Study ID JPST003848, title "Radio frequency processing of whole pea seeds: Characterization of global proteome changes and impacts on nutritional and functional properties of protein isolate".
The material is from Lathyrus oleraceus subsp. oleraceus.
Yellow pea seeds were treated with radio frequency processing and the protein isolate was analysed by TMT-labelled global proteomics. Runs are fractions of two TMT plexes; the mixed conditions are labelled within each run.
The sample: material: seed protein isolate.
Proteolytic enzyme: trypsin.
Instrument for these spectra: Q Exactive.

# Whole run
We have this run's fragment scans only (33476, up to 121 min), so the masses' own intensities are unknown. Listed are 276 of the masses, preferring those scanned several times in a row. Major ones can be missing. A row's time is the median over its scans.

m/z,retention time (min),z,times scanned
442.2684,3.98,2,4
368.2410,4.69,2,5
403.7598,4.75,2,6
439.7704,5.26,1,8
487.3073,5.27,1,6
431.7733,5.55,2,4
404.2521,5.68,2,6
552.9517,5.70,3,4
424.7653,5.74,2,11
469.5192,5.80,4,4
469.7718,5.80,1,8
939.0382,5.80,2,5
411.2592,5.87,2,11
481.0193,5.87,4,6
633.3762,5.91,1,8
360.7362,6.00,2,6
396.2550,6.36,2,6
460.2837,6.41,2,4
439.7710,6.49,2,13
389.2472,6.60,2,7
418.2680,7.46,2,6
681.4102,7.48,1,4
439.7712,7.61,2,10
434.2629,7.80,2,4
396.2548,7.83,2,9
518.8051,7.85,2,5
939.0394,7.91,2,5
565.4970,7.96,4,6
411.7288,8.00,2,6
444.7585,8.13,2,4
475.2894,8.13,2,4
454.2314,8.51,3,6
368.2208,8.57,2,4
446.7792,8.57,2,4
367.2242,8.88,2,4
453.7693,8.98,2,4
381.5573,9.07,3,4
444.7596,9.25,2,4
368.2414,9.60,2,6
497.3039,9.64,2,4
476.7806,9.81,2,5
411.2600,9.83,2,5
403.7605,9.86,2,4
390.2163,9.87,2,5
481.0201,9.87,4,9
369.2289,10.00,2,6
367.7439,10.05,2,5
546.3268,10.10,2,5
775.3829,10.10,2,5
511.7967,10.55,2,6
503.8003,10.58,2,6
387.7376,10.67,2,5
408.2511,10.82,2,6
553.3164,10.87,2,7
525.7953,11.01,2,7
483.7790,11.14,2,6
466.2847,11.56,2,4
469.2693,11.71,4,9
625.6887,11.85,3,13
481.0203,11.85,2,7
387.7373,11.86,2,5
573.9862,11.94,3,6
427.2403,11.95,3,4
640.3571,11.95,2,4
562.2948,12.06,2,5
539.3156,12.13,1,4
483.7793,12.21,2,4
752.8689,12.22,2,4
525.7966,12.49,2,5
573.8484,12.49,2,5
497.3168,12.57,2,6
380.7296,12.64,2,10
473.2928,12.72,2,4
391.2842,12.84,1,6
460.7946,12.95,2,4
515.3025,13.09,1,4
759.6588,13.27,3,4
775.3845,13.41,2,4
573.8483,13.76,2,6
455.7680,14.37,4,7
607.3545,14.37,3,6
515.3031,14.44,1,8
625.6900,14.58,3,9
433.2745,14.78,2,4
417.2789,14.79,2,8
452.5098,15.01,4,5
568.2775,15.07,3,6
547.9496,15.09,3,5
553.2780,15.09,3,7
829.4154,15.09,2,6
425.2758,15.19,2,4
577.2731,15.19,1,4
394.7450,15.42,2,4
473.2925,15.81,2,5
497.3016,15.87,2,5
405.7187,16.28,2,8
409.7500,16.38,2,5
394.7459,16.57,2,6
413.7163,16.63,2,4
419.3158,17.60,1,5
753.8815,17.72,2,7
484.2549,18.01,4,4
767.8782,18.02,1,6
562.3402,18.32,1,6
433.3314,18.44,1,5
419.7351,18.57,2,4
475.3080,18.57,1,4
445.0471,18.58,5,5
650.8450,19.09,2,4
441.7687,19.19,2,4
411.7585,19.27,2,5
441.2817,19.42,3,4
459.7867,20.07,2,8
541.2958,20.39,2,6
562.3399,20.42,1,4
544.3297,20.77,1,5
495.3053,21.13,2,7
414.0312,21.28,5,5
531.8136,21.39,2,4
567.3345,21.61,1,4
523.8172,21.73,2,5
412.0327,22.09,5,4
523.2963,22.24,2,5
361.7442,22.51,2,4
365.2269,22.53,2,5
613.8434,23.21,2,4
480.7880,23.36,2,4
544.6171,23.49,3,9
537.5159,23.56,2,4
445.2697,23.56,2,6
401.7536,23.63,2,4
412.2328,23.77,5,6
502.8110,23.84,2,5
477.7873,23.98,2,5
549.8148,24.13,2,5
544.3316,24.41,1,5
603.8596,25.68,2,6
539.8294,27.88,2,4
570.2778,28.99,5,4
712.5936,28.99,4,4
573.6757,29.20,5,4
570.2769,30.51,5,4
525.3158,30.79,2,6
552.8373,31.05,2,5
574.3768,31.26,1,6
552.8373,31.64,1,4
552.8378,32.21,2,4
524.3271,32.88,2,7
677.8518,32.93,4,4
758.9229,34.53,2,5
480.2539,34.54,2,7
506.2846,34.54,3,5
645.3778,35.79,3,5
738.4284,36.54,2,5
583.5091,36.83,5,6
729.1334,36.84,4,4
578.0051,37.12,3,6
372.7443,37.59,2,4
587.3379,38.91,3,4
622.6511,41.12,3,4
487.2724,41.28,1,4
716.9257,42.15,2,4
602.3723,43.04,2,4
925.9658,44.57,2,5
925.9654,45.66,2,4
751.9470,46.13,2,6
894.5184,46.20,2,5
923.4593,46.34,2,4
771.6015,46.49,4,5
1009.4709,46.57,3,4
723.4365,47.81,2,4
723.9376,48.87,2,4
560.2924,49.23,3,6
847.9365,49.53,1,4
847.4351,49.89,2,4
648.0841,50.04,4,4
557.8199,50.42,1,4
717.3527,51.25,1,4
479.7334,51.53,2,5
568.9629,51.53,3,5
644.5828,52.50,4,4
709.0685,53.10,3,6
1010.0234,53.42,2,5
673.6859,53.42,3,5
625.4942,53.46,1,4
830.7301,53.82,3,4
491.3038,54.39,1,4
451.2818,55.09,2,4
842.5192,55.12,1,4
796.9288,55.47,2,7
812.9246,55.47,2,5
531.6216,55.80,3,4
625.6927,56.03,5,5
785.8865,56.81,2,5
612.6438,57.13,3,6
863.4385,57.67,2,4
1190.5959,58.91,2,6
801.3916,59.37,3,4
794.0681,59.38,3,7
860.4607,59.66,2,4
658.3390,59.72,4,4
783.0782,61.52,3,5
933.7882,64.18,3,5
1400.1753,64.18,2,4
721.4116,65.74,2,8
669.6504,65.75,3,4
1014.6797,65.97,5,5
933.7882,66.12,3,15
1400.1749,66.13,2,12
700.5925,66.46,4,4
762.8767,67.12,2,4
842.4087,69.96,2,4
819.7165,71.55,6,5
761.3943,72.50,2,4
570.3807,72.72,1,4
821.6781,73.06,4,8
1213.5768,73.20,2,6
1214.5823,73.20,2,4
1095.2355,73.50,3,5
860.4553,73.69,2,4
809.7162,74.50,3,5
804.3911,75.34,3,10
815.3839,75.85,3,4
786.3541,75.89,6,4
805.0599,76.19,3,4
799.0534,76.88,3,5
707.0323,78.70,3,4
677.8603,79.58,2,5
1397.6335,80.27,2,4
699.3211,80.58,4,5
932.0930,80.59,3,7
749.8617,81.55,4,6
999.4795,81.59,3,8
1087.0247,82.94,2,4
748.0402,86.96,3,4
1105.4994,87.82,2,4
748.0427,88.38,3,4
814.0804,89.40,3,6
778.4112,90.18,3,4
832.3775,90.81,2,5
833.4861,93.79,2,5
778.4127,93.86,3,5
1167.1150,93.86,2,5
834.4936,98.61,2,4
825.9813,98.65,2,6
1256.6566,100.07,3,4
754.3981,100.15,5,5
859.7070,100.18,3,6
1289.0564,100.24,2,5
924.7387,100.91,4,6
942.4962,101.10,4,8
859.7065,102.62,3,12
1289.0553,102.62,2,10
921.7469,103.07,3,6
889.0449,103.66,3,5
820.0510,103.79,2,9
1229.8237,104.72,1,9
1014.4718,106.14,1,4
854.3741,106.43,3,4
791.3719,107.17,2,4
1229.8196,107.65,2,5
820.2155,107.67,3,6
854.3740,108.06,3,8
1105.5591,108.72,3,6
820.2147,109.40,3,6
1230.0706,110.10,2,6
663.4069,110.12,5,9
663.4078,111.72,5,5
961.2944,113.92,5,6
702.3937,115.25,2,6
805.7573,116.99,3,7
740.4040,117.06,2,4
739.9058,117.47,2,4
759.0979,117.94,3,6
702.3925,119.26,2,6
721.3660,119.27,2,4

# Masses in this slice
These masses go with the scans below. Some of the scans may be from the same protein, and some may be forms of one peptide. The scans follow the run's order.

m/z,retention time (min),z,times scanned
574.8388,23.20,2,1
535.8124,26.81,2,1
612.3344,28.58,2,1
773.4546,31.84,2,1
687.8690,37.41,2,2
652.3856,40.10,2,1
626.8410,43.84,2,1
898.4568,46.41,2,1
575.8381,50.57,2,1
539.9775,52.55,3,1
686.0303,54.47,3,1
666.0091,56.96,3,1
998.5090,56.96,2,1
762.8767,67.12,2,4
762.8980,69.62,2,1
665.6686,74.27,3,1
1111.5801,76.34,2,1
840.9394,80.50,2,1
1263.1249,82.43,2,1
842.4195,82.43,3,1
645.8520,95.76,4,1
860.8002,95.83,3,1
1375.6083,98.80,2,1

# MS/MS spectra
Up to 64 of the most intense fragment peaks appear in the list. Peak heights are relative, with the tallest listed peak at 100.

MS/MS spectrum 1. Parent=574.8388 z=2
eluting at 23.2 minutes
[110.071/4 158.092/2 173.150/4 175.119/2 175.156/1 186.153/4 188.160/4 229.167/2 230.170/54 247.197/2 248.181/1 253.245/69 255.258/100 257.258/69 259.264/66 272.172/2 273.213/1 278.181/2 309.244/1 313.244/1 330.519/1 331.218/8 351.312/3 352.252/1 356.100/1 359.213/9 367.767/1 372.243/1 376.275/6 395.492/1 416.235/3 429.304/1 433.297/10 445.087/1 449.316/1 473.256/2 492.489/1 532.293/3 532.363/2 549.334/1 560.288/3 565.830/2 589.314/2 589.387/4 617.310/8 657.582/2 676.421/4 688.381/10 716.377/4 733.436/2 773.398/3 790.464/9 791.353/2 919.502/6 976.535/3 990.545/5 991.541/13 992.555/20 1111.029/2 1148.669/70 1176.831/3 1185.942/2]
Sequence: (+229.16)-EGGSGVGK(+229.16) [0.90]
Source protein: Co-chaperone protein p23 (KIW84_064525, A0A9D5A8A6)
Fragment matches: 230.170 [whole tag], 331.218 [a1], 359.213 [b1], 376.275 [y1], 416.235 [b2], 433.297 [y2], 473.256 [b3], 532.293 [a4], 532.363 [y3], 560.288 [b4], 565.830 [prec-18^2], 589.314 [a5], 589.387 [y4], 617.310 [b5], 676.421 [y5], 688.381 [a6], 716.377 [b6], 733.436 [y6], 773.398 [b7], 790.464 [y7], 1148.669 [prec]

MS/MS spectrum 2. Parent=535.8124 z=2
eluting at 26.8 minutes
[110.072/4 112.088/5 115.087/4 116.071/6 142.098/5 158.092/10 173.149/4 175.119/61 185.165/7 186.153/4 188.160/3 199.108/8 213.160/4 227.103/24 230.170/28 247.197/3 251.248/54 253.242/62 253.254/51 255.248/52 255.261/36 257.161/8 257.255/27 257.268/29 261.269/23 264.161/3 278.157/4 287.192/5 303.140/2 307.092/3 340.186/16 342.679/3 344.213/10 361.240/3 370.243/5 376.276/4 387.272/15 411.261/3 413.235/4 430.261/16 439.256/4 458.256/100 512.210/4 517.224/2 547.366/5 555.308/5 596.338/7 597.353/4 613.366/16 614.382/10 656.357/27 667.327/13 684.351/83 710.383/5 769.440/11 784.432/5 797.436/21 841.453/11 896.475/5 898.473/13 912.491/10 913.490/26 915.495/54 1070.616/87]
Sequence: (+229.16)-GGNPELVR [0.99]
Source protein: serine--tRNA ligase (KIW84_064047, A0A9D5AAJ3)
Fragment matches: 112.088 [immonium R-17], 158.092 [y1-17], 175.119 [y1], 230.170 [whole tag], 257.161 [y2-17], 287.192 [b1], 340.186 [internal PEL], 344.213 [b2], 370.243 [y3-17], 387.272 [y3], 430.261 [a3], 439.256 [internal PELV], 458.256 [b3], 555.308 [b4], 596.338 [y5-17], 613.366 [y5], 656.357 [a5], 667.327 [b5-17], 684.351 [b5], 710.383 [y6-17], 769.440 [a6], 784.432 [y7], 797.436 [b6], 1070.616 [prec]

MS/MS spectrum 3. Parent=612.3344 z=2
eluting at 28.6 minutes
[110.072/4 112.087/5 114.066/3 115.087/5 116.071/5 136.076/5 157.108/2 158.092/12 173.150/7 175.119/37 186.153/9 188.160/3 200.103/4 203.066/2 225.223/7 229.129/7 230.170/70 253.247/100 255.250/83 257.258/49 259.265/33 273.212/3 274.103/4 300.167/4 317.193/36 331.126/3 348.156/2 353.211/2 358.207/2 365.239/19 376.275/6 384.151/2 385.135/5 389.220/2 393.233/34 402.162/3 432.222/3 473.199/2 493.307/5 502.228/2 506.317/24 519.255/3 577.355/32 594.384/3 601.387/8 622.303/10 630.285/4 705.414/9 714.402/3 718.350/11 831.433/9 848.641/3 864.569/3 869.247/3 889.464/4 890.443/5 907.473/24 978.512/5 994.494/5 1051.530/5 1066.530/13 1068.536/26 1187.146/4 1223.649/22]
Sequence: (+229.16)-YLAQSDAAR [0.99]
Source protein: Asparagine synthetase [glutamine-hydrolyzing] (KIW84_052709, A0A9D5ACB3)
Fragment matches: 112.087 [immonium R-17], 136.076 [immonium Y], 157.108 [y1-18], 158.092 [y1-17], 175.119 [y1], 229.129 [y2-17], 230.170 [whole tag], 274.103 [internal SDA], 300.167 [y3-17], 317.193 [y3], 331.126 [internal QSD], 365.239 [a1], 393.233 [b1], 402.162 [internal AQSD], 432.222 [y4], 502.228 [y5-17], 506.317 [b2], 519.255 [y5], 577.355 [b3], 630.285 [y6-17], 705.414 [b4], 718.350 [y7], 831.433 [y8], 889.464 [b6-18], 890.443 [b6-17], 907.473 [b6], 978.512 [b7]

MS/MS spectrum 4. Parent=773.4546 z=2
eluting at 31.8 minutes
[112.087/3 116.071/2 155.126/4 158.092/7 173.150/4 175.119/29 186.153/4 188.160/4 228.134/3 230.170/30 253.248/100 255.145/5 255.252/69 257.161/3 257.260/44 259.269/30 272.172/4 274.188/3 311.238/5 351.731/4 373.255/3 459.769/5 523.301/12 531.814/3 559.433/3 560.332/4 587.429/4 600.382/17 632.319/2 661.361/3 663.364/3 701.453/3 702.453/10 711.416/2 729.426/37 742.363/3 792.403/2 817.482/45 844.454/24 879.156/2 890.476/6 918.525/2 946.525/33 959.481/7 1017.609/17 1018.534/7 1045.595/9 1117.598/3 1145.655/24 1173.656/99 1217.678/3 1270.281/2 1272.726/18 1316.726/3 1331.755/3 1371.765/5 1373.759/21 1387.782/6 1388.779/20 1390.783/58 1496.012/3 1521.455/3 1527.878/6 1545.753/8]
Sequence: (+229.16)-K(+229.16)DDEVQVVR [0.99]
Source protein: 60S ribosomal protein L26A (KIW84_020132, A0A9D5B266)
Fragment matches: 112.087 [immonium R-17], 158.092 [y1-17], 175.119 [y1], 228.134 [internal VQ], 230.170 [whole tag], 257.161 [y2-17], 274.188 [y2], 373.255 [y3], 523.301 [b5^2], 559.433 [a1], 587.429 [b1], 600.382 [y5], 702.453 [b2], 711.416 [y6-18], 729.426 [y6], 817.482 [b3], 844.454 [y7], 918.525 [a4], 946.525 [b4], 959.481 [y8], 1045.595 [b5], 1145.655 [a6], 1173.656 [b6], 1272.726 [b7]

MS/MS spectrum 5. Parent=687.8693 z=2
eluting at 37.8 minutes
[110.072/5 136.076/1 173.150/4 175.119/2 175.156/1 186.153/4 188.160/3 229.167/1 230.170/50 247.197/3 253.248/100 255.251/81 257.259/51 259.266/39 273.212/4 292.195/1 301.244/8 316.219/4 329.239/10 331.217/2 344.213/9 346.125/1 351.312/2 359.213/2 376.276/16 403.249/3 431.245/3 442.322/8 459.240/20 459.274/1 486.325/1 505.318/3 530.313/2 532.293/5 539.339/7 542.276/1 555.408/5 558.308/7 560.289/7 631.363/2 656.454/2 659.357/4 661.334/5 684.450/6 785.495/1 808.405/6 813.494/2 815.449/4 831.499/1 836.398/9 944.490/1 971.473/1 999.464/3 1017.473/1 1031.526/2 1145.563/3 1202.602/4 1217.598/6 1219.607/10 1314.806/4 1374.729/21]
Sequence: (+229.16)-NSEEFYK(+229.16) [0.90]
Source protein: serine--tRNA ligase (KIW84_064047, A0A9D5AAJ3)
Fragment matches: 136.076 [immonium Y], 230.170 [whole tag], 316.219 [a1], 344.213 [b1], 376.276 [y1], 403.249 [a2], 431.245 [b2], 532.293 [a3], 539.339 [y2], 542.276 [b3-18], 560.289 [b3], 808.405 [a5], 815.449 [y4], 836.398 [b5], 944.490 [y5], 971.473 [a6], 999.464 [b6], 1031.526 [y6], 1374.729 [prec]

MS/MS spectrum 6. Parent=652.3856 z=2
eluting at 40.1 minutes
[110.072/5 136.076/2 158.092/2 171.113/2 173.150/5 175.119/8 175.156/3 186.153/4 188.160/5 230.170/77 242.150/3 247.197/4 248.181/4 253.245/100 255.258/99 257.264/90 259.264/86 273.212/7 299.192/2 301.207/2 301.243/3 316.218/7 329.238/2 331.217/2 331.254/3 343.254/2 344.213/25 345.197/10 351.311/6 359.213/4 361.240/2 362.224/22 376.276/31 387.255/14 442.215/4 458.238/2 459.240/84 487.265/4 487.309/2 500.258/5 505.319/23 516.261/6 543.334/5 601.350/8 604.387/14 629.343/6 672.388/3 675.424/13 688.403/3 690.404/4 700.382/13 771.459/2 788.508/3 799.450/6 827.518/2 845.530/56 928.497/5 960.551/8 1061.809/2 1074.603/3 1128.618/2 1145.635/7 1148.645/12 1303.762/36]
Sequence: (+229.16)-NN(+0.98)GLAVEK(+229.16) [0.99]
Source protein: DNA/RNA-binding protein Alba-like domain-containing protein (KIW84_058295, A0A9D5AJB3)
Fragment matches: 230.170 [whole tag], 242.150 [internal GLA], 316.218 [a1], 344.213 [b1], 376.276 [y1], 442.215 [b2-17], 459.240 [b2], 487.309 [y2-18], 505.319 [y2], 516.261 [b3], 601.350 [a4], 604.387 [y3], 629.343 [b4], 672.388 [a5], 675.424 [y4], 700.382 [b5], 771.459 [a6], 788.508 [y5], 799.450 [b6], 827.518 [y6-18], 845.530 [y6], 928.497 [b7], 960.551 [y7], 1303.762 [prec]

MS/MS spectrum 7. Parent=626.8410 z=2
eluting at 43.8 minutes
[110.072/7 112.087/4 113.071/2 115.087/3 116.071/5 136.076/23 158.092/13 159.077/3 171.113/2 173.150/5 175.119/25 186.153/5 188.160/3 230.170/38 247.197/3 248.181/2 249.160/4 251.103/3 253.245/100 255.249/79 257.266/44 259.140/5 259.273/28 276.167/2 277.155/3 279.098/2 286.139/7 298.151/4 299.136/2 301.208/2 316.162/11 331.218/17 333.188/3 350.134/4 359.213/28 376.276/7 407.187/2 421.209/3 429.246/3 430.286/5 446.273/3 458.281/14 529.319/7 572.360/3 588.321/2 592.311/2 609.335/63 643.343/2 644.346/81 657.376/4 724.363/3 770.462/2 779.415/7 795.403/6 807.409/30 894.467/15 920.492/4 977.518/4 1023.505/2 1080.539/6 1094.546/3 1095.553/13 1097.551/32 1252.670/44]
Sequence: (+229.16)-EVADYLGTR [0.99]
Source protein: Asparagine synthetase [glutamine-hydrolyzing] (KIW84_052709, A0A9D5ACB3)
Fragment matches: 112.087 [immonium R-17], 136.076 [immonium Y], 158.092 [y1-17], 159.077 [internal GT], 171.113 [internal VA], 175.119 [y1], 230.170 [whole tag], 249.160 [internal YL-28], 251.103 [internal DY-28], 259.140 [y2-17], 276.167 [y2], 277.155 [internal YL], 279.098 [internal DY], 286.139 [internal VAD], 316.162 [y3-17], 331.218 [a1], 333.188 [y3], 350.134 [internal ADY], 359.213 [b1], 429.246 [y4-17], 430.286 [a2], 446.273 [y4], 458.281 [b2], 529.319 [b3], 592.311 [y5-17], 609.335 [y5], 644.346 [b4], 724.363 [y6], 779.415 [a5], 795.403 [y7], 807.409 [b5], 894.467 [y8], 920.492 [b6], 977.518 [b7], 1252.670 [prec]

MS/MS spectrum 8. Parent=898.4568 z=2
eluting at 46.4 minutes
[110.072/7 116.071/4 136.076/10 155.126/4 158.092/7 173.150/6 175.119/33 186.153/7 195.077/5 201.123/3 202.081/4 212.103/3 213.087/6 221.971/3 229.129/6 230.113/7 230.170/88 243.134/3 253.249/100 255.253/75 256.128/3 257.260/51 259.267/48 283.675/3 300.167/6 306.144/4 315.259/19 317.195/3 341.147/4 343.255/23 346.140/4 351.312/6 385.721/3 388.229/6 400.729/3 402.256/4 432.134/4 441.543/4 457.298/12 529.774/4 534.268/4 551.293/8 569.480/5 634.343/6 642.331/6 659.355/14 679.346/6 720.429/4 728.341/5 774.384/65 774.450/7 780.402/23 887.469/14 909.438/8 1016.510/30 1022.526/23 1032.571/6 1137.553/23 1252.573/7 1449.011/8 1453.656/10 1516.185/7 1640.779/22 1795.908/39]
Sequence: (+229.16)-LNSDDIETQYAAAR [0.99]
Source protein: Proline iminopeptidase (KIW84_015630, A0A9D5H0P7)
Fragment matches: 136.076 [immonium Y], 158.092 [y1-17], 175.119 [y1], 229.129 [y2-17], 230.170 [whole tag], 300.167 [y3-17], 306.144 [internal YAA], 315.259 [a1], 317.195 [y3], 343.255 [b1], 388.229 [y4], 432.134 [internal NSDD], 457.298 [b2], 534.268 [y5-17], 551.293 [y5], 642.331 [b4-17], 659.355 [b4], 679.346 [y6], 774.384 [b5], 780.402 [y7], 887.469 [b6], 909.438 [y8], 1016.510 [b7], 1022.526 [y9], 1137.553 [y10], 1252.573 [y11], 1453.656 [y13], 1795.908 [prec]

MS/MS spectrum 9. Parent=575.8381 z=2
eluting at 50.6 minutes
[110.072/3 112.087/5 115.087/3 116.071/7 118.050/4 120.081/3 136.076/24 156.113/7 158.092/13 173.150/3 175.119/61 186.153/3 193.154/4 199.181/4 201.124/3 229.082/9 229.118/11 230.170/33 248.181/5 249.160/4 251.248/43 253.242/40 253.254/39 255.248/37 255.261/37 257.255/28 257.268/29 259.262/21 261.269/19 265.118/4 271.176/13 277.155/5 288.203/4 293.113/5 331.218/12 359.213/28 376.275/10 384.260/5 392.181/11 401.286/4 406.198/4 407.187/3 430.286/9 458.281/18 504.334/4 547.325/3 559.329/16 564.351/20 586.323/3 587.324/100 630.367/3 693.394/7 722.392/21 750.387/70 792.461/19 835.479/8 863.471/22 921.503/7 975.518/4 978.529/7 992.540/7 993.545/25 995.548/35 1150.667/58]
Sequence: (+229.16)-EVEYLLR [0.98]
Source protein: Ribulose bisphosphate carboxylase small subunit, chloroplastic 3 (RBCS.3A, P07689) (or a close relative)
Fragment matches: 112.087 [immonium R-17], 136.076 [immonium Y], 158.092 [y1-17], 175.119 [y1], 201.124 [internal VE-28], 229.118 [internal VE], 230.170 [whole tag], 249.160 [internal YL-28], 265.118 [internal EY-28], 271.176 [y2-17], 277.155 [internal YL], 288.203 [y2], 293.113 [internal EY], 331.218 [a1], 359.213 [b1], 384.260 [y3-17], 392.181 [internal VEY], 401.286 [y3], 406.198 [internal EYL], 430.286 [a2], 458.281 [b2], 547.325 [y4-17], 559.329 [a3], 564.351 [y4], 587.324 [b3], 693.394 [y5], 722.392 [a4], 750.387 [b4], 792.461 [y6], 835.479 [a5], 863.471 [b5], 1150.667 [prec]

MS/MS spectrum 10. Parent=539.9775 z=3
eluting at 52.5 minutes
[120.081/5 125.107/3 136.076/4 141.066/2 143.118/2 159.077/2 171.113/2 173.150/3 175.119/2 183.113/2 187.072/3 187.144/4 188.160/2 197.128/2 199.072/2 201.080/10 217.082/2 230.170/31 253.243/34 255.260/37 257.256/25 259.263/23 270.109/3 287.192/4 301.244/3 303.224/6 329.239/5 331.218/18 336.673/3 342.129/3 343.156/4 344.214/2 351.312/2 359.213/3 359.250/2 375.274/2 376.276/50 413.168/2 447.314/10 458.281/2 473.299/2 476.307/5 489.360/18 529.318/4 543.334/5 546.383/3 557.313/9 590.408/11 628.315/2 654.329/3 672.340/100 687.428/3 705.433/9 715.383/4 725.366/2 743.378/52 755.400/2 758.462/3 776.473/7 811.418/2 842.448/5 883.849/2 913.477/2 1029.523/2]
Sequence: (+229.16)-TPEDAVADTLK(+229.16) [0.99]
Source protein: Beta-D-xylosidase 7 (KIW84_022300, A0A9D5B6G5)
Fragment matches: 143.118 [internal AV-28], 159.077 [internal DA-28], 171.113 [internal AV], 187.072 [internal DA], 199.072 [internal DT-18], 217.082 [internal DT], 230.170 [whole tag], 287.192 [y3-17^2], 303.224 [a1], 331.218 [b1], 342.129 [internal PED], 344.214 [y4-18^2], 359.250 [y1-17], 376.276 [y1], 413.168 [internal PEDA], 489.360 [y2], 529.318 [a3], 557.313 [b3], 590.408 [y3], 654.329 [b4-18], 672.340 [b4], 687.428 [y4-18], 705.433 [y4], 715.383 [a5], 725.366 [b5-18], 743.378 [b5], 758.462 [y5-18], 776.473 [y5], 842.448 [b6], 913.477 [b7]

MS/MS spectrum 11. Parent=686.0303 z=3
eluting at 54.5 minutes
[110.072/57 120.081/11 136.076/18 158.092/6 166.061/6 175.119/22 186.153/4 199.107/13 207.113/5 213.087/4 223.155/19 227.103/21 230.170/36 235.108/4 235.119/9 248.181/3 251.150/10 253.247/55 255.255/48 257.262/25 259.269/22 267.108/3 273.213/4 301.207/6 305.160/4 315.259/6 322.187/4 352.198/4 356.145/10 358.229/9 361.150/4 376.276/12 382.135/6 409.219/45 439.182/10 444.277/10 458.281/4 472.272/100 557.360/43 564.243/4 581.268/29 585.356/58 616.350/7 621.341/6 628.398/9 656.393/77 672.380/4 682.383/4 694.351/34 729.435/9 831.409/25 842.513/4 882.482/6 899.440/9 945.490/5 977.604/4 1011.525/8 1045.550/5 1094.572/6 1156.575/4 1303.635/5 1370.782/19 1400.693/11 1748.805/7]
Sequence: (+229.16)-AGNIAPEETLHIGDSFR [0.99]
Source protein: Haloacid dehalogenase-like hydrolase domain-containing protein 3 (KIW84_014187, A0A9D5BM27)
Fragment matches: 110.072 [immonium H], 120.081 [immonium F], 158.092 [y1-17], 175.119 [y1], 199.107 [internal PE-28], 207.113 [internal SF-28], 223.155 [internal LH-28], 227.103 [internal PE], 230.170 [whole tag], 235.108 [internal SF], 251.150 [internal LH], 273.213 [a1], 301.207 [b1], 305.160 [y2-17], 322.187 [y2], 352.198 [internal TLH], 356.145 [internal PEE], 358.229 [b2], 409.219 [y3], 444.277 [a3], 472.272 [b3], 557.360 [a4], 564.243 [y5-17], 581.268 [y5], 585.356 [b4], 628.398 [a5], 656.393 [b5], 694.351 [y6], 831.409 [y7], 882.482 [b7], 1011.525 [b8], 1045.550 [y9], 1094.572 [b9-18], 1156.575 [y10-18], 1303.635 [y11], 1400.693 [y12]

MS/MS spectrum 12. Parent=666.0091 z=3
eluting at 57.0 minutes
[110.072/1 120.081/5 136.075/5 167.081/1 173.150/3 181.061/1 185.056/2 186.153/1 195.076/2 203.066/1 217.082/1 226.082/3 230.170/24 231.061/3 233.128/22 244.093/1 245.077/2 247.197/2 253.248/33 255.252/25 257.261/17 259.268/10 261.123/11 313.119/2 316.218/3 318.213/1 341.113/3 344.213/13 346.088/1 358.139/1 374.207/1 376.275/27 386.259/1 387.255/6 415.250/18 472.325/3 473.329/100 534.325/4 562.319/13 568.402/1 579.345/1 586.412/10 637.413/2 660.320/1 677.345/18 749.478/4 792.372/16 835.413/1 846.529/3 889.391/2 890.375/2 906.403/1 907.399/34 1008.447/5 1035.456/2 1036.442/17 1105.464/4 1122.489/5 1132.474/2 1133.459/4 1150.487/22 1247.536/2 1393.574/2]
Sequence: (+229.16)-NAFDDDENPYLPK(+229.16) [0.99]
Source protein: Asparagine synthetase [glutamine-hydrolyzing] (KIW84_052709, A0A9D5ACB3)
Fragment matches: 120.081 [immonium F], 136.075 [immonium Y], 203.066 [internal DD-28], 217.082 [internal DE-28], 226.082 [internal EN-18], 230.170 [whole tag], 231.061 [internal DD], 233.128 [internal PY-28], 244.093 [internal EN], 245.077 [internal DE], 261.123 [internal PY], 316.218 [a1], 344.213 [b1], 346.088 [internal DDD], 374.207 [internal PYL], 376.275 [y1], 387.255 [a2], 415.250 [b2], 473.329 [y2], 534.325 [a3], 562.319 [b3], 568.402 [y3-18], 586.412 [y3], 677.345 [b4], 749.478 [y4], 792.372 [b5], 846.529 [y5], 889.391 [b6-18], 890.375 [b6-17], 907.399 [b6], 1008.447 [a7], 1036.442 [b7], 1122.489 [a8], 1132.474 [b8-18], 1133.459 [b8-17], 1150.487 [b8], 1247.536 [b9], 1393.574 [b10-17]

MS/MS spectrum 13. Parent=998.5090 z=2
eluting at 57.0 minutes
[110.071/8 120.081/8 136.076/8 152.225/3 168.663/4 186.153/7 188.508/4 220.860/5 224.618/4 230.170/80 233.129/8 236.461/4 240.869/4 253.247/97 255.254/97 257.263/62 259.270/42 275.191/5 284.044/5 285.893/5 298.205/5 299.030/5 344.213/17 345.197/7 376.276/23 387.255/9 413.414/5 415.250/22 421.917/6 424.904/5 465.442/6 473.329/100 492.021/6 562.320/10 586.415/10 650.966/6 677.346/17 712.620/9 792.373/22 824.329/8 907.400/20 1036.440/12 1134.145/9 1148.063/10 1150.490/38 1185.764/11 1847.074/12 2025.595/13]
The same neutral mass as scan 12, in a different charge state and at about the same time. Recurring here: that scan's b4, b5, b6, b7, b8, y1, y2 and y3.
Sequence: (+229.16)-NAFDDDENPYLPK(+229.16) [0.99]
Source protein: Asparagine synthetase [glutamine-hydrolyzing] (KIW84_052709, A0A9D5ACB3)
Fragment matches: 120.081 [immonium F], 136.076 [immonium Y], 230.170 [whole tag], 344.213 [b1], 376.276 [y1], 387.255 [a2], 415.250 [b2], 473.329 [y2], 562.320 [b3], 586.415 [y3], 677.346 [b4], 792.373 [b5], 907.400 [b6], 1036.440 [b7], 1150.490 [b8]

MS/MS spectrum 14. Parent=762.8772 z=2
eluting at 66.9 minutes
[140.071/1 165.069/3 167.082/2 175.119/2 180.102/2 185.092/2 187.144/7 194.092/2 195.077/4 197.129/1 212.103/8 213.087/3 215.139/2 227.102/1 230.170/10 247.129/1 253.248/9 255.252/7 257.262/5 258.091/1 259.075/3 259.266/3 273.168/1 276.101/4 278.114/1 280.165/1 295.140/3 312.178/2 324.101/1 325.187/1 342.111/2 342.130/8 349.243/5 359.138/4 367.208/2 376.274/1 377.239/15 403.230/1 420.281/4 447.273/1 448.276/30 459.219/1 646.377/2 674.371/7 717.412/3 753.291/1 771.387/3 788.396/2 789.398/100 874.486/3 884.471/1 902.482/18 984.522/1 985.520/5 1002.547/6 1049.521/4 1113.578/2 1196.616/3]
Sequence: (+229.16)-FAPEDIM(+15.99)QTID [0.99]
Source protein: 60S ribosomal protein L26A (KIW84_020132, A0A9D5B266)
Fragment matches: 187.144 [internal TI-28], 197.129 [internal TI-18], 215.139 [internal TI], 227.102 [internal PE], 230.170 [whole tag], 247.129 [y2], 276.101 [internal M(+15.99)Q], 342.130 [internal PED], 349.243 [a1], 377.239 [b1], 420.281 [a2], 448.276 [b2], 646.377 [a4], 674.371 [b4], 771.387 [b5-18], 789.398 [b5], 874.486 [a6], 884.471 [b6-18], 902.482 [b6], 985.520 [b7-64], 1049.521 [b7], 1113.578 [b8-64]

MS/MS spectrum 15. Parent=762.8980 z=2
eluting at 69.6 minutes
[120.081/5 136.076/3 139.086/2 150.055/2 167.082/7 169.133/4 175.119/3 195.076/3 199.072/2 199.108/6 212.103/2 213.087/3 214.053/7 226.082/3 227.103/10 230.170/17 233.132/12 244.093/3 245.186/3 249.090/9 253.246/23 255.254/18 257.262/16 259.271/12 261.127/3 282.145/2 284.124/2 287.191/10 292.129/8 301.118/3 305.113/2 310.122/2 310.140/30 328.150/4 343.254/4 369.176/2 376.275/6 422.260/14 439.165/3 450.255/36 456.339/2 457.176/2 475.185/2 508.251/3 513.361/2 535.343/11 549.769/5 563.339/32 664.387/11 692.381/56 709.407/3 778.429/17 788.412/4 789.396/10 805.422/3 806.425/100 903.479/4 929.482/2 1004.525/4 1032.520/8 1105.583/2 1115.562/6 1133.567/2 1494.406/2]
Sequence: (+229.16)-GYIENPETM(+15.99)LL [0.99]
Source protein: Acetyltransferase component of pyruvate dehydrogenase complex (KIW84_045811, A0A9D5AXP6)
Fragment matches: 136.076 [immonium Y], 199.108 [internal PE-28], 212.103 [internal NP], 226.082 [internal EN-18], 227.103 [internal PE], 230.170 [whole tag], 233.132 [internal M(+15.99)L-28], 244.093 [internal EN], 245.186 [y2], 249.090 [internal TM(+15.99)], 261.127 [internal M(+15.99)L], 287.191 [b1], 310.140 [internal PET-18], 328.150 [internal PET], 422.260 [a2], 450.255 [b2], 475.185 [internal PETM(+15.99)], 535.343 [a3], 563.339 [b3], 664.387 [a4], 692.381 [b4], 778.429 [a5], 788.412 [b5-18], 789.396 [b5-17], 806.425 [b5], 903.479 [b6], 1004.525 [a7], 1032.520 [b7], 1115.562 [b8-18], 1133.567 [b8]

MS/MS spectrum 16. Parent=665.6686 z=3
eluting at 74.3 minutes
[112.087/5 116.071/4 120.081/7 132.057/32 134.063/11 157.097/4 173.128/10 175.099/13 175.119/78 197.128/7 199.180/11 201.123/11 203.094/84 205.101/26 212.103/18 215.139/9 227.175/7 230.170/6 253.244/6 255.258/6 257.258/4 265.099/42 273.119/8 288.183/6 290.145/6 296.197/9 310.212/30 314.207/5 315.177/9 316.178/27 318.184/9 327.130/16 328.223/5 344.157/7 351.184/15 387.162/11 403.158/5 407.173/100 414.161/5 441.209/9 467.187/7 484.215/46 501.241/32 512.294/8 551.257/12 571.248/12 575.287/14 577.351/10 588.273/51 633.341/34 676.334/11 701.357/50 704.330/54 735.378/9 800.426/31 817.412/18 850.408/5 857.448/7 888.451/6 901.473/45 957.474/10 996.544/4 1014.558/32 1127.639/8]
Sequence: (+229.16)-SEEELASAVDALGGFDR [0.99]
Source protein: phosphoribosylaminoimidazole carboxylase (KIW84_063914, A0A9D4W8V5)
Fragment matches: 112.087 [immonium R-17], 120.081 [immonium F], 175.119 [y1], 230.170 [whole tag], 273.119 [y2-17], 290.145 [y2], 551.257 [y5], 575.287 [b3], 676.334 [a4], 704.330 [b4], 735.378 [y7], 817.412 [b5], 850.408 [y8], 888.451 [b6], 957.474 [b7-18]

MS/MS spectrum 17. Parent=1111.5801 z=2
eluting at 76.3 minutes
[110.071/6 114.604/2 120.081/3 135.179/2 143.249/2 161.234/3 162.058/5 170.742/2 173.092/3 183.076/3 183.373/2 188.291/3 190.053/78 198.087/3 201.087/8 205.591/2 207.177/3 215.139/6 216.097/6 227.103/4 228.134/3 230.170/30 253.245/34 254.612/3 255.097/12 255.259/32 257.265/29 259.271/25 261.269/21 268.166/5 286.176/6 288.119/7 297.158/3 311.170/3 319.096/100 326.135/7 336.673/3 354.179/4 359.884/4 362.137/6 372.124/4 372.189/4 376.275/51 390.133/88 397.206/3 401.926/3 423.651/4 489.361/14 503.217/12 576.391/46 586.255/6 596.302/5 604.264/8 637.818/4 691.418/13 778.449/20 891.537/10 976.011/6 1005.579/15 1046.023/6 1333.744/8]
Sequence: (+42.01)-M(+15.99)EAITEGVNTINISDSIK(+229.16) [0.99]
Source protein: a variant or close relative of DNA/RNA-binding protein Alba-like domain-containing protein (KIW84_058295, A0A9D5AJB3)
Fragment matches: 162.058 [a1], 173.092 [internal EA-28], 183.076 [internal EA-18], 190.053 [b1], 198.087 [internal NT-18], 201.087 [internal EA], 215.139 [internal IT], 216.097 [internal NT], 228.134 [internal IN], 230.170 [whole tag], 255.097 [b2-64], 268.166 [internal AIT-18], 286.176 [internal AIT], 288.119 [internal TEG], 319.096 [b2], 326.135 [b3-64], 362.137 [a3], 372.124 [b3-18], 372.189 [internal GVNT], 376.275 [y1], 390.133 [b3], 489.361 [y2], 503.217 [b4], 576.391 [y3], 586.255 [b5-18], 604.264 [b5], 691.418 [y4], 778.449 [y5], 891.537 [y6], 1005.579 [y7], 1333.744 [y10]

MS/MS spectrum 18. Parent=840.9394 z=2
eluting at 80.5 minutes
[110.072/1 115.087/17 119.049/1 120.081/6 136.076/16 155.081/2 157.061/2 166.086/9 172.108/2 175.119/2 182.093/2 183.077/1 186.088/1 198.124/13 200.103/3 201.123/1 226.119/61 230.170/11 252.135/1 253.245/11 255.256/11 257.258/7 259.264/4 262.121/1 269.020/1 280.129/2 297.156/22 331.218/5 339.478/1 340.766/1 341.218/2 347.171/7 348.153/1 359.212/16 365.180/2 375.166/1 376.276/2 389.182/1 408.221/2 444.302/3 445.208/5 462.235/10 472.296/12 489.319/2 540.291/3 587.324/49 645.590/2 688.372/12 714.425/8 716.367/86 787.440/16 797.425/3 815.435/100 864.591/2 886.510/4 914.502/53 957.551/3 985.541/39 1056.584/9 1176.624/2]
Sequence: (+229.16)-ELDEVVAAYPQAF [0.99]
Source protein: Ribulose bisphosphate carboxylase small subunit, chloroplastic 3 (RBCS.3A, P07689) (or a close relative)
Fragment matches: 120.081 [immonium F], 136.076 [immonium Y], 166.086 [y1], 172.108 [internal QA-28], 198.124 [internal PQ-28], 200.103 [internal QA], 226.119 [internal PQ], 230.170 [whole tag], 297.156 [internal PQA], 331.218 [a1], 341.218 [internal VVAA], 347.171 [y3-18], 348.153 [y3-17], 359.212 [b1], 365.180 [y3], 389.182 [internal YPQ], 444.302 [a2], 445.208 [y4-17], 462.235 [y4], 472.296 [b2], 587.324 [b3], 688.372 [a4], 716.367 [b4], 787.440 [a5], 797.425 [b5-18], 815.435 [b5], 886.510 [a6], 914.502 [b6], 957.551 [a7], 985.541 [b7], 1056.584 [b8]

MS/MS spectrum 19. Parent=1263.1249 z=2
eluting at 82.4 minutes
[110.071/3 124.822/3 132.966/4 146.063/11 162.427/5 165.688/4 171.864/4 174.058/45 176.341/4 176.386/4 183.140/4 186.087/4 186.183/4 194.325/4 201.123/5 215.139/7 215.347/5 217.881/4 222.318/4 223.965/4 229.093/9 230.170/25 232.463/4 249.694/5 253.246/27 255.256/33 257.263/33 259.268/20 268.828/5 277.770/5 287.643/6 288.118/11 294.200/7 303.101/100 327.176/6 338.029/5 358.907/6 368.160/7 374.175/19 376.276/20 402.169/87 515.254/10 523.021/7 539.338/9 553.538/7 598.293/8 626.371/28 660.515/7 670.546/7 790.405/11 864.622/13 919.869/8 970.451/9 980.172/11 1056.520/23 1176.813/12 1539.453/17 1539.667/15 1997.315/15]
Sequence: (+42.01)-MEVITEGVNNININNSDSYK(+229.16) [0.90]
Source protein: DNA/RNA-binding protein Alba-like domain-containing protein (KIW84_058295, A0A9D5AJB3)
Fragment matches: 146.063 [a1], 174.058 [b1], 215.139 [internal IT], 229.093 [internal NN], 230.170 [whole tag], 288.118 [internal TEG], 303.101 [b2], 374.175 [a3], 376.276 [y1], 402.169 [b3], 515.254 [b4], 539.338 [y2], 598.293 [b5-18], 626.371 [y3], 1056.520 [y7]

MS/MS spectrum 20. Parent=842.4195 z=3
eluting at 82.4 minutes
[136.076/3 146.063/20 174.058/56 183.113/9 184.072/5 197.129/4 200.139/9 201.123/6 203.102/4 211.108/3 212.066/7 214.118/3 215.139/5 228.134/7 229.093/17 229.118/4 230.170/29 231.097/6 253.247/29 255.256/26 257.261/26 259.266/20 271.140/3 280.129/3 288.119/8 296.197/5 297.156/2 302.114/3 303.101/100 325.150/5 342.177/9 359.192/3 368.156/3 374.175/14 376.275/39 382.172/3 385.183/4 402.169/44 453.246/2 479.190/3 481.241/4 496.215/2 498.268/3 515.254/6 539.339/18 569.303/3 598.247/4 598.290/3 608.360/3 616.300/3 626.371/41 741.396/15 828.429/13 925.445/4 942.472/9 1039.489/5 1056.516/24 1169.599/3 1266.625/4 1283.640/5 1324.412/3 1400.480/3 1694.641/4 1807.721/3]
The same neutral mass as scan 19, in a different charge state and at about the same time. The peaks in common include that scan's b1, b2, b3, b4, y1, y2, y3 and y7.
Sequence: (+42.01)-MEVITEGVNNININNSDSYK(+229.16) [0.99]
Source protein: DNA/RNA-binding protein Alba-like domain-containing protein (KIW84_058295, A0A9D5AJB3)
Fragment matches: 136.076 [immonium Y], 146.063 [a1], 174.058 [b1], 197.129 [internal IT-18], 200.139 [internal NI-28], 201.123 [internal EV-28], 203.102 [internal TE-28], 211.108 [internal EV-18], 214.118 [internal VN], 215.139 [internal IT], 228.134 [internal NI], 229.093 [internal NN], 229.118 [internal EV], 230.170 [whole tag], 231.097 [internal TE], 271.140 [internal GVN], 288.119 [internal TEG], 303.101 [b2], 342.177 [internal NNI], 374.175 [a3], 376.275 [y1], 385.183 [internal GVNN], 402.169 [b3], 515.254 [b4], 539.339 [y2], 598.290 [b5-18], 608.360 [y3-18], 616.300 [b5], 626.371 [y3], 741.396 [y4], 828.429 [y5], 925.445 [y6-17], 942.472 [y6], 1039.489 [y7-17], 1056.516 [y7], 1169.599 [y8], 1266.625 [y9-17], 1283.640 [y9]

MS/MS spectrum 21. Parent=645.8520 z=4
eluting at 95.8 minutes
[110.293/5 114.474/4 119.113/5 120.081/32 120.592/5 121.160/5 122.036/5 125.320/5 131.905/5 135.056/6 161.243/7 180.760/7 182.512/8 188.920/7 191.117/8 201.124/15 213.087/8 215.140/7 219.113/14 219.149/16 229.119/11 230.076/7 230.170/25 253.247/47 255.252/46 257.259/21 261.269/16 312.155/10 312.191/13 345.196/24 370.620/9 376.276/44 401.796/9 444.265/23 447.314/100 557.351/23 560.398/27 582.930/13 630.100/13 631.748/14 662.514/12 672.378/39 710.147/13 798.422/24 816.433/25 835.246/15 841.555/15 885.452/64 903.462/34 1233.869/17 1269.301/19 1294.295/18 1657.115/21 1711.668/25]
Sequence: (+229.16)-DVLDGSSVAFVETLENDLAK(+229.16) [0.90]
Source protein: 2,3-bisphosphoglycerate-independent phosphoglycerate mutase (KIW84_033850, A0A9D5B3P8)
Fragment matches: 120.081 [immonium F], 191.117 [internal AF-28], 201.124 [internal LD-28], 215.140 [internal TL], 219.113 [internal AF], 229.119 [internal LD], 230.076 [internal ND], 230.170 [whole tag], 345.196 [b1], 376.276 [y1], 444.265 [b2], 447.314 [y2], 557.351 [b3], 560.398 [y3], 672.378 [b4], 798.422 [b6-18], 816.433 [b6], 885.452 [b7-18], 903.462 [b7]

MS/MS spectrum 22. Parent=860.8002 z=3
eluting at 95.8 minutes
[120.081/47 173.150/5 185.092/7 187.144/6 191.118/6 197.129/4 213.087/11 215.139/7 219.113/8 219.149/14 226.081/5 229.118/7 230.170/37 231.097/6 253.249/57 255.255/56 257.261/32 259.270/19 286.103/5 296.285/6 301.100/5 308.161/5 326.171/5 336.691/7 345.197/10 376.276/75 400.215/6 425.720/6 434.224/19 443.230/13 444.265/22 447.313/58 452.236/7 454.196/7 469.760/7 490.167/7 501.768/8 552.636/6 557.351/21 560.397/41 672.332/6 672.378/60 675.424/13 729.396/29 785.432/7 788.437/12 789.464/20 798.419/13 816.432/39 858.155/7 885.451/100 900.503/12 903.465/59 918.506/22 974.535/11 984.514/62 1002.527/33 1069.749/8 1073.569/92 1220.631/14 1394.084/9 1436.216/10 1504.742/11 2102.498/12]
The same neutral mass as scan 21, at another charge and at about the same time. Recurring here: that scan's b2, b3, b4, b6, b7, y1, y2 and y3.
Sequence: (+229.16)-DVLDGSSVAFVETLENDLAK(+229.16) [0.99]
Source protein: 2,3-bisphosphoglycerate-independent phosphoglycerate mutase (KIW84_033850, A0A9D5B3P8)
Fragment matches: 120.081 [immonium F], 187.144 [internal TL-28], 191.118 [internal AF-28], 197.129 [internal TL-18], 213.087 [internal ET-18], 215.139 [internal TL], 219.113 [internal AF], 229.118 [internal LD], 230.170 [whole tag], 231.097 [internal ET], 345.197 [b1], 376.276 [y1], 444.265 [b2], 447.313 [y2], 557.351 [b3], 560.397 [y3], 672.378 [b4], 675.424 [y4], 729.396 [b5], 788.437 [a6], 789.464 [y5], 798.419 [b6-18], 816.432 [b6], 885.451 [b7-18], 900.503 [y6-18], 903.465 [b7], 918.506 [y6], 974.535 [a8], 984.514 [b8-18], 1002.527 [b8], 1073.569 [b9], 1220.631 [b10]

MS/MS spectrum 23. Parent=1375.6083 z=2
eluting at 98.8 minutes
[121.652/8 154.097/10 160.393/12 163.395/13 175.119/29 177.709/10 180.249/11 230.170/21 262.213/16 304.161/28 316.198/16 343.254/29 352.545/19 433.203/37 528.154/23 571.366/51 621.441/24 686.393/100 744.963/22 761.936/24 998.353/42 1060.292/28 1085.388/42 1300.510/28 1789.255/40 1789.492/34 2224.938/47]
Sequence: no peptide assigned

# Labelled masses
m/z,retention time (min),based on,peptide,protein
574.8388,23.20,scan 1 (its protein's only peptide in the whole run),(+229.16)-EGGSGVGK(+229.16),Co-chaperone protein p23 (A0A9D5A8A6) (rests on one peptide)
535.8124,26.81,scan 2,(+229.16)-GGNPELVR,serine--tRNA ligase (A0A9D5AAJ3)
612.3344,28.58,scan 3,(+229.16)-YLAQSDAAR,Asparagine synthetase [glutamine-hydrolyzing] (A0A9D5ACB3)
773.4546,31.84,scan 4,(+229.16)-K(+229.16)DDEVQVVR,60S ribosomal protein L26A (A0A9D5B266)
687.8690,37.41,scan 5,(+229.16)-NSEEFYK(+229.16),serine--tRNA ligase (A0A9D5AAJ3)
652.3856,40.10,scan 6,(+229.16)-NN(+0.98)GLAVEK(+229.16),DNA/RNA-binding protein Alba-like domain-containing protein (A0A9D5AJB3)
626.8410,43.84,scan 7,(+229.16)-EVADYLGTR,Asparagine synthetase [glutamine-hydrolyzing] (A0A9D5ACB3)
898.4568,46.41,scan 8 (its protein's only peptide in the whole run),(+229.16)-LNSDDIETQYAAAR,Proline iminopeptidase (A0A9D5H0P7) (rests on one peptide)
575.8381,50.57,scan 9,(+229.16)-EVEYLLR,RBCS.3A (or a close relative)
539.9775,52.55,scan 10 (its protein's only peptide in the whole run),(+229.16)-TPEDAVADTLK(+229.16),Beta-D-xylosidase 7 (A0A9D5B6G5) (rests on one peptide)
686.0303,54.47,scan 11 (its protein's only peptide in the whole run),(+229.16)-AGNIAPEETLHIGDSFR,Haloacid dehalogenase-like hydrolase domain-containing protein 3 (A0A9D5BM27) (rests on one peptide)
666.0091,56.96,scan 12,(+229.16)-NAFDDDENPYLPK(+229.16),Asparagine synthetase [glutamine-hydrolyzing] (A0A9D5ACB3)
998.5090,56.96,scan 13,(+229.16)-NAFDDDENPYLPK(+229.16),Asparagine synthetase [glutamine-hydrolyzing] (A0A9D5ACB3)
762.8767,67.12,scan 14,(+229.16)-FAPEDIM(+15.99)QTID,60S ribosomal protein L26A (A0A9D5B266)
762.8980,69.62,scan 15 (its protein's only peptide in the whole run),(+229.16)-GYIENPETM(+15.99)LL,Acetyltransferase component of pyruvate dehydrogenase complex (A0A9D5AXP6) (rests on one peptide)
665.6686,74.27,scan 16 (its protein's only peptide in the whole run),(+229.16)-SEEELASAVDALGGFDR,phosphoribosylaminoimidazole carboxylase (A0A9D4W8V5) (rests on one peptide)
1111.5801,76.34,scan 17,(+42.01)-M(+15.99)EAITEGVNTINISDSIK(+229.16),a variant or close relative of DNA/RNA-binding protein Alba-like domain-containing protein (A0A9D5AJB3)
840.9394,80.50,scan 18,(+229.16)-ELDEVVAAYPQAF,RBCS.3A (or a close relative)
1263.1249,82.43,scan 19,(+42.01)-MEVITEGVNNININNSDSYK(+229.16),DNA/RNA-binding protein Alba-like domain-containing protein (A0A9D5AJB3)
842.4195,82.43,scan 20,(+42.01)-MEVITEGVNNININNSDSYK(+229.16),DNA/RNA-binding protein Alba-like domain-containing protein (A0A9D5AJB3)
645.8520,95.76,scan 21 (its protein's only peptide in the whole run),(+229.16)-DVLDGSSVAFVETLENDLAK(+229.16),"2,3-bisphosphoglycerate-independent phosphoglycerate mutase (A0A9D5B3P8) (rests on one peptide)"
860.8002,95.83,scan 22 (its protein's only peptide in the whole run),(+229.16)-DVLDGSSVAFVETLENDLAK(+229.16),"2,3-bisphosphoglycerate-independent phosphoglycerate mutase (A0A9D5B3P8) (rests on one peptide)"
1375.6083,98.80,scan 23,not assigned,-

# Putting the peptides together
- Scans 2 and 5: 2 peptides of serine--tRNA ligase (KIW84_064047, A0A9D5AAJ3). These scans cover residues 12-19 and 311-317 of its 446 residues.
- Scans 3, 7, 12 and 13: 3 peptides of Asparagine synthetase [glutamine-hydrolyzing] (KIW84_052709, A0A9D5ACB3). These scans cover residues 248-256, 280-288 and 431-443 of its 570 residues.
- Scans 4 and 14: 2 peptides of 60S ribosomal protein L26A (KIW84_020132, A0A9D5B266). These scans cover residues 57-65 and 142-152 of its 152 residues.
- Scans 6, 17, 19 and 20: 3 peptides of DNA/RNA-binding protein Alba-like domain-containing protein (KIW84_058295, A0A9D5AJB3) or of its close relatives.
- Scans 9 and 18: 2 peptides of Ribulose bisphosphate carboxylase small subunit, chloroplastic 3 (RBCS.3A, P07689). These scans cover residues 86-92 and 143-155 of its 180 residues. Each could also come from a close relative.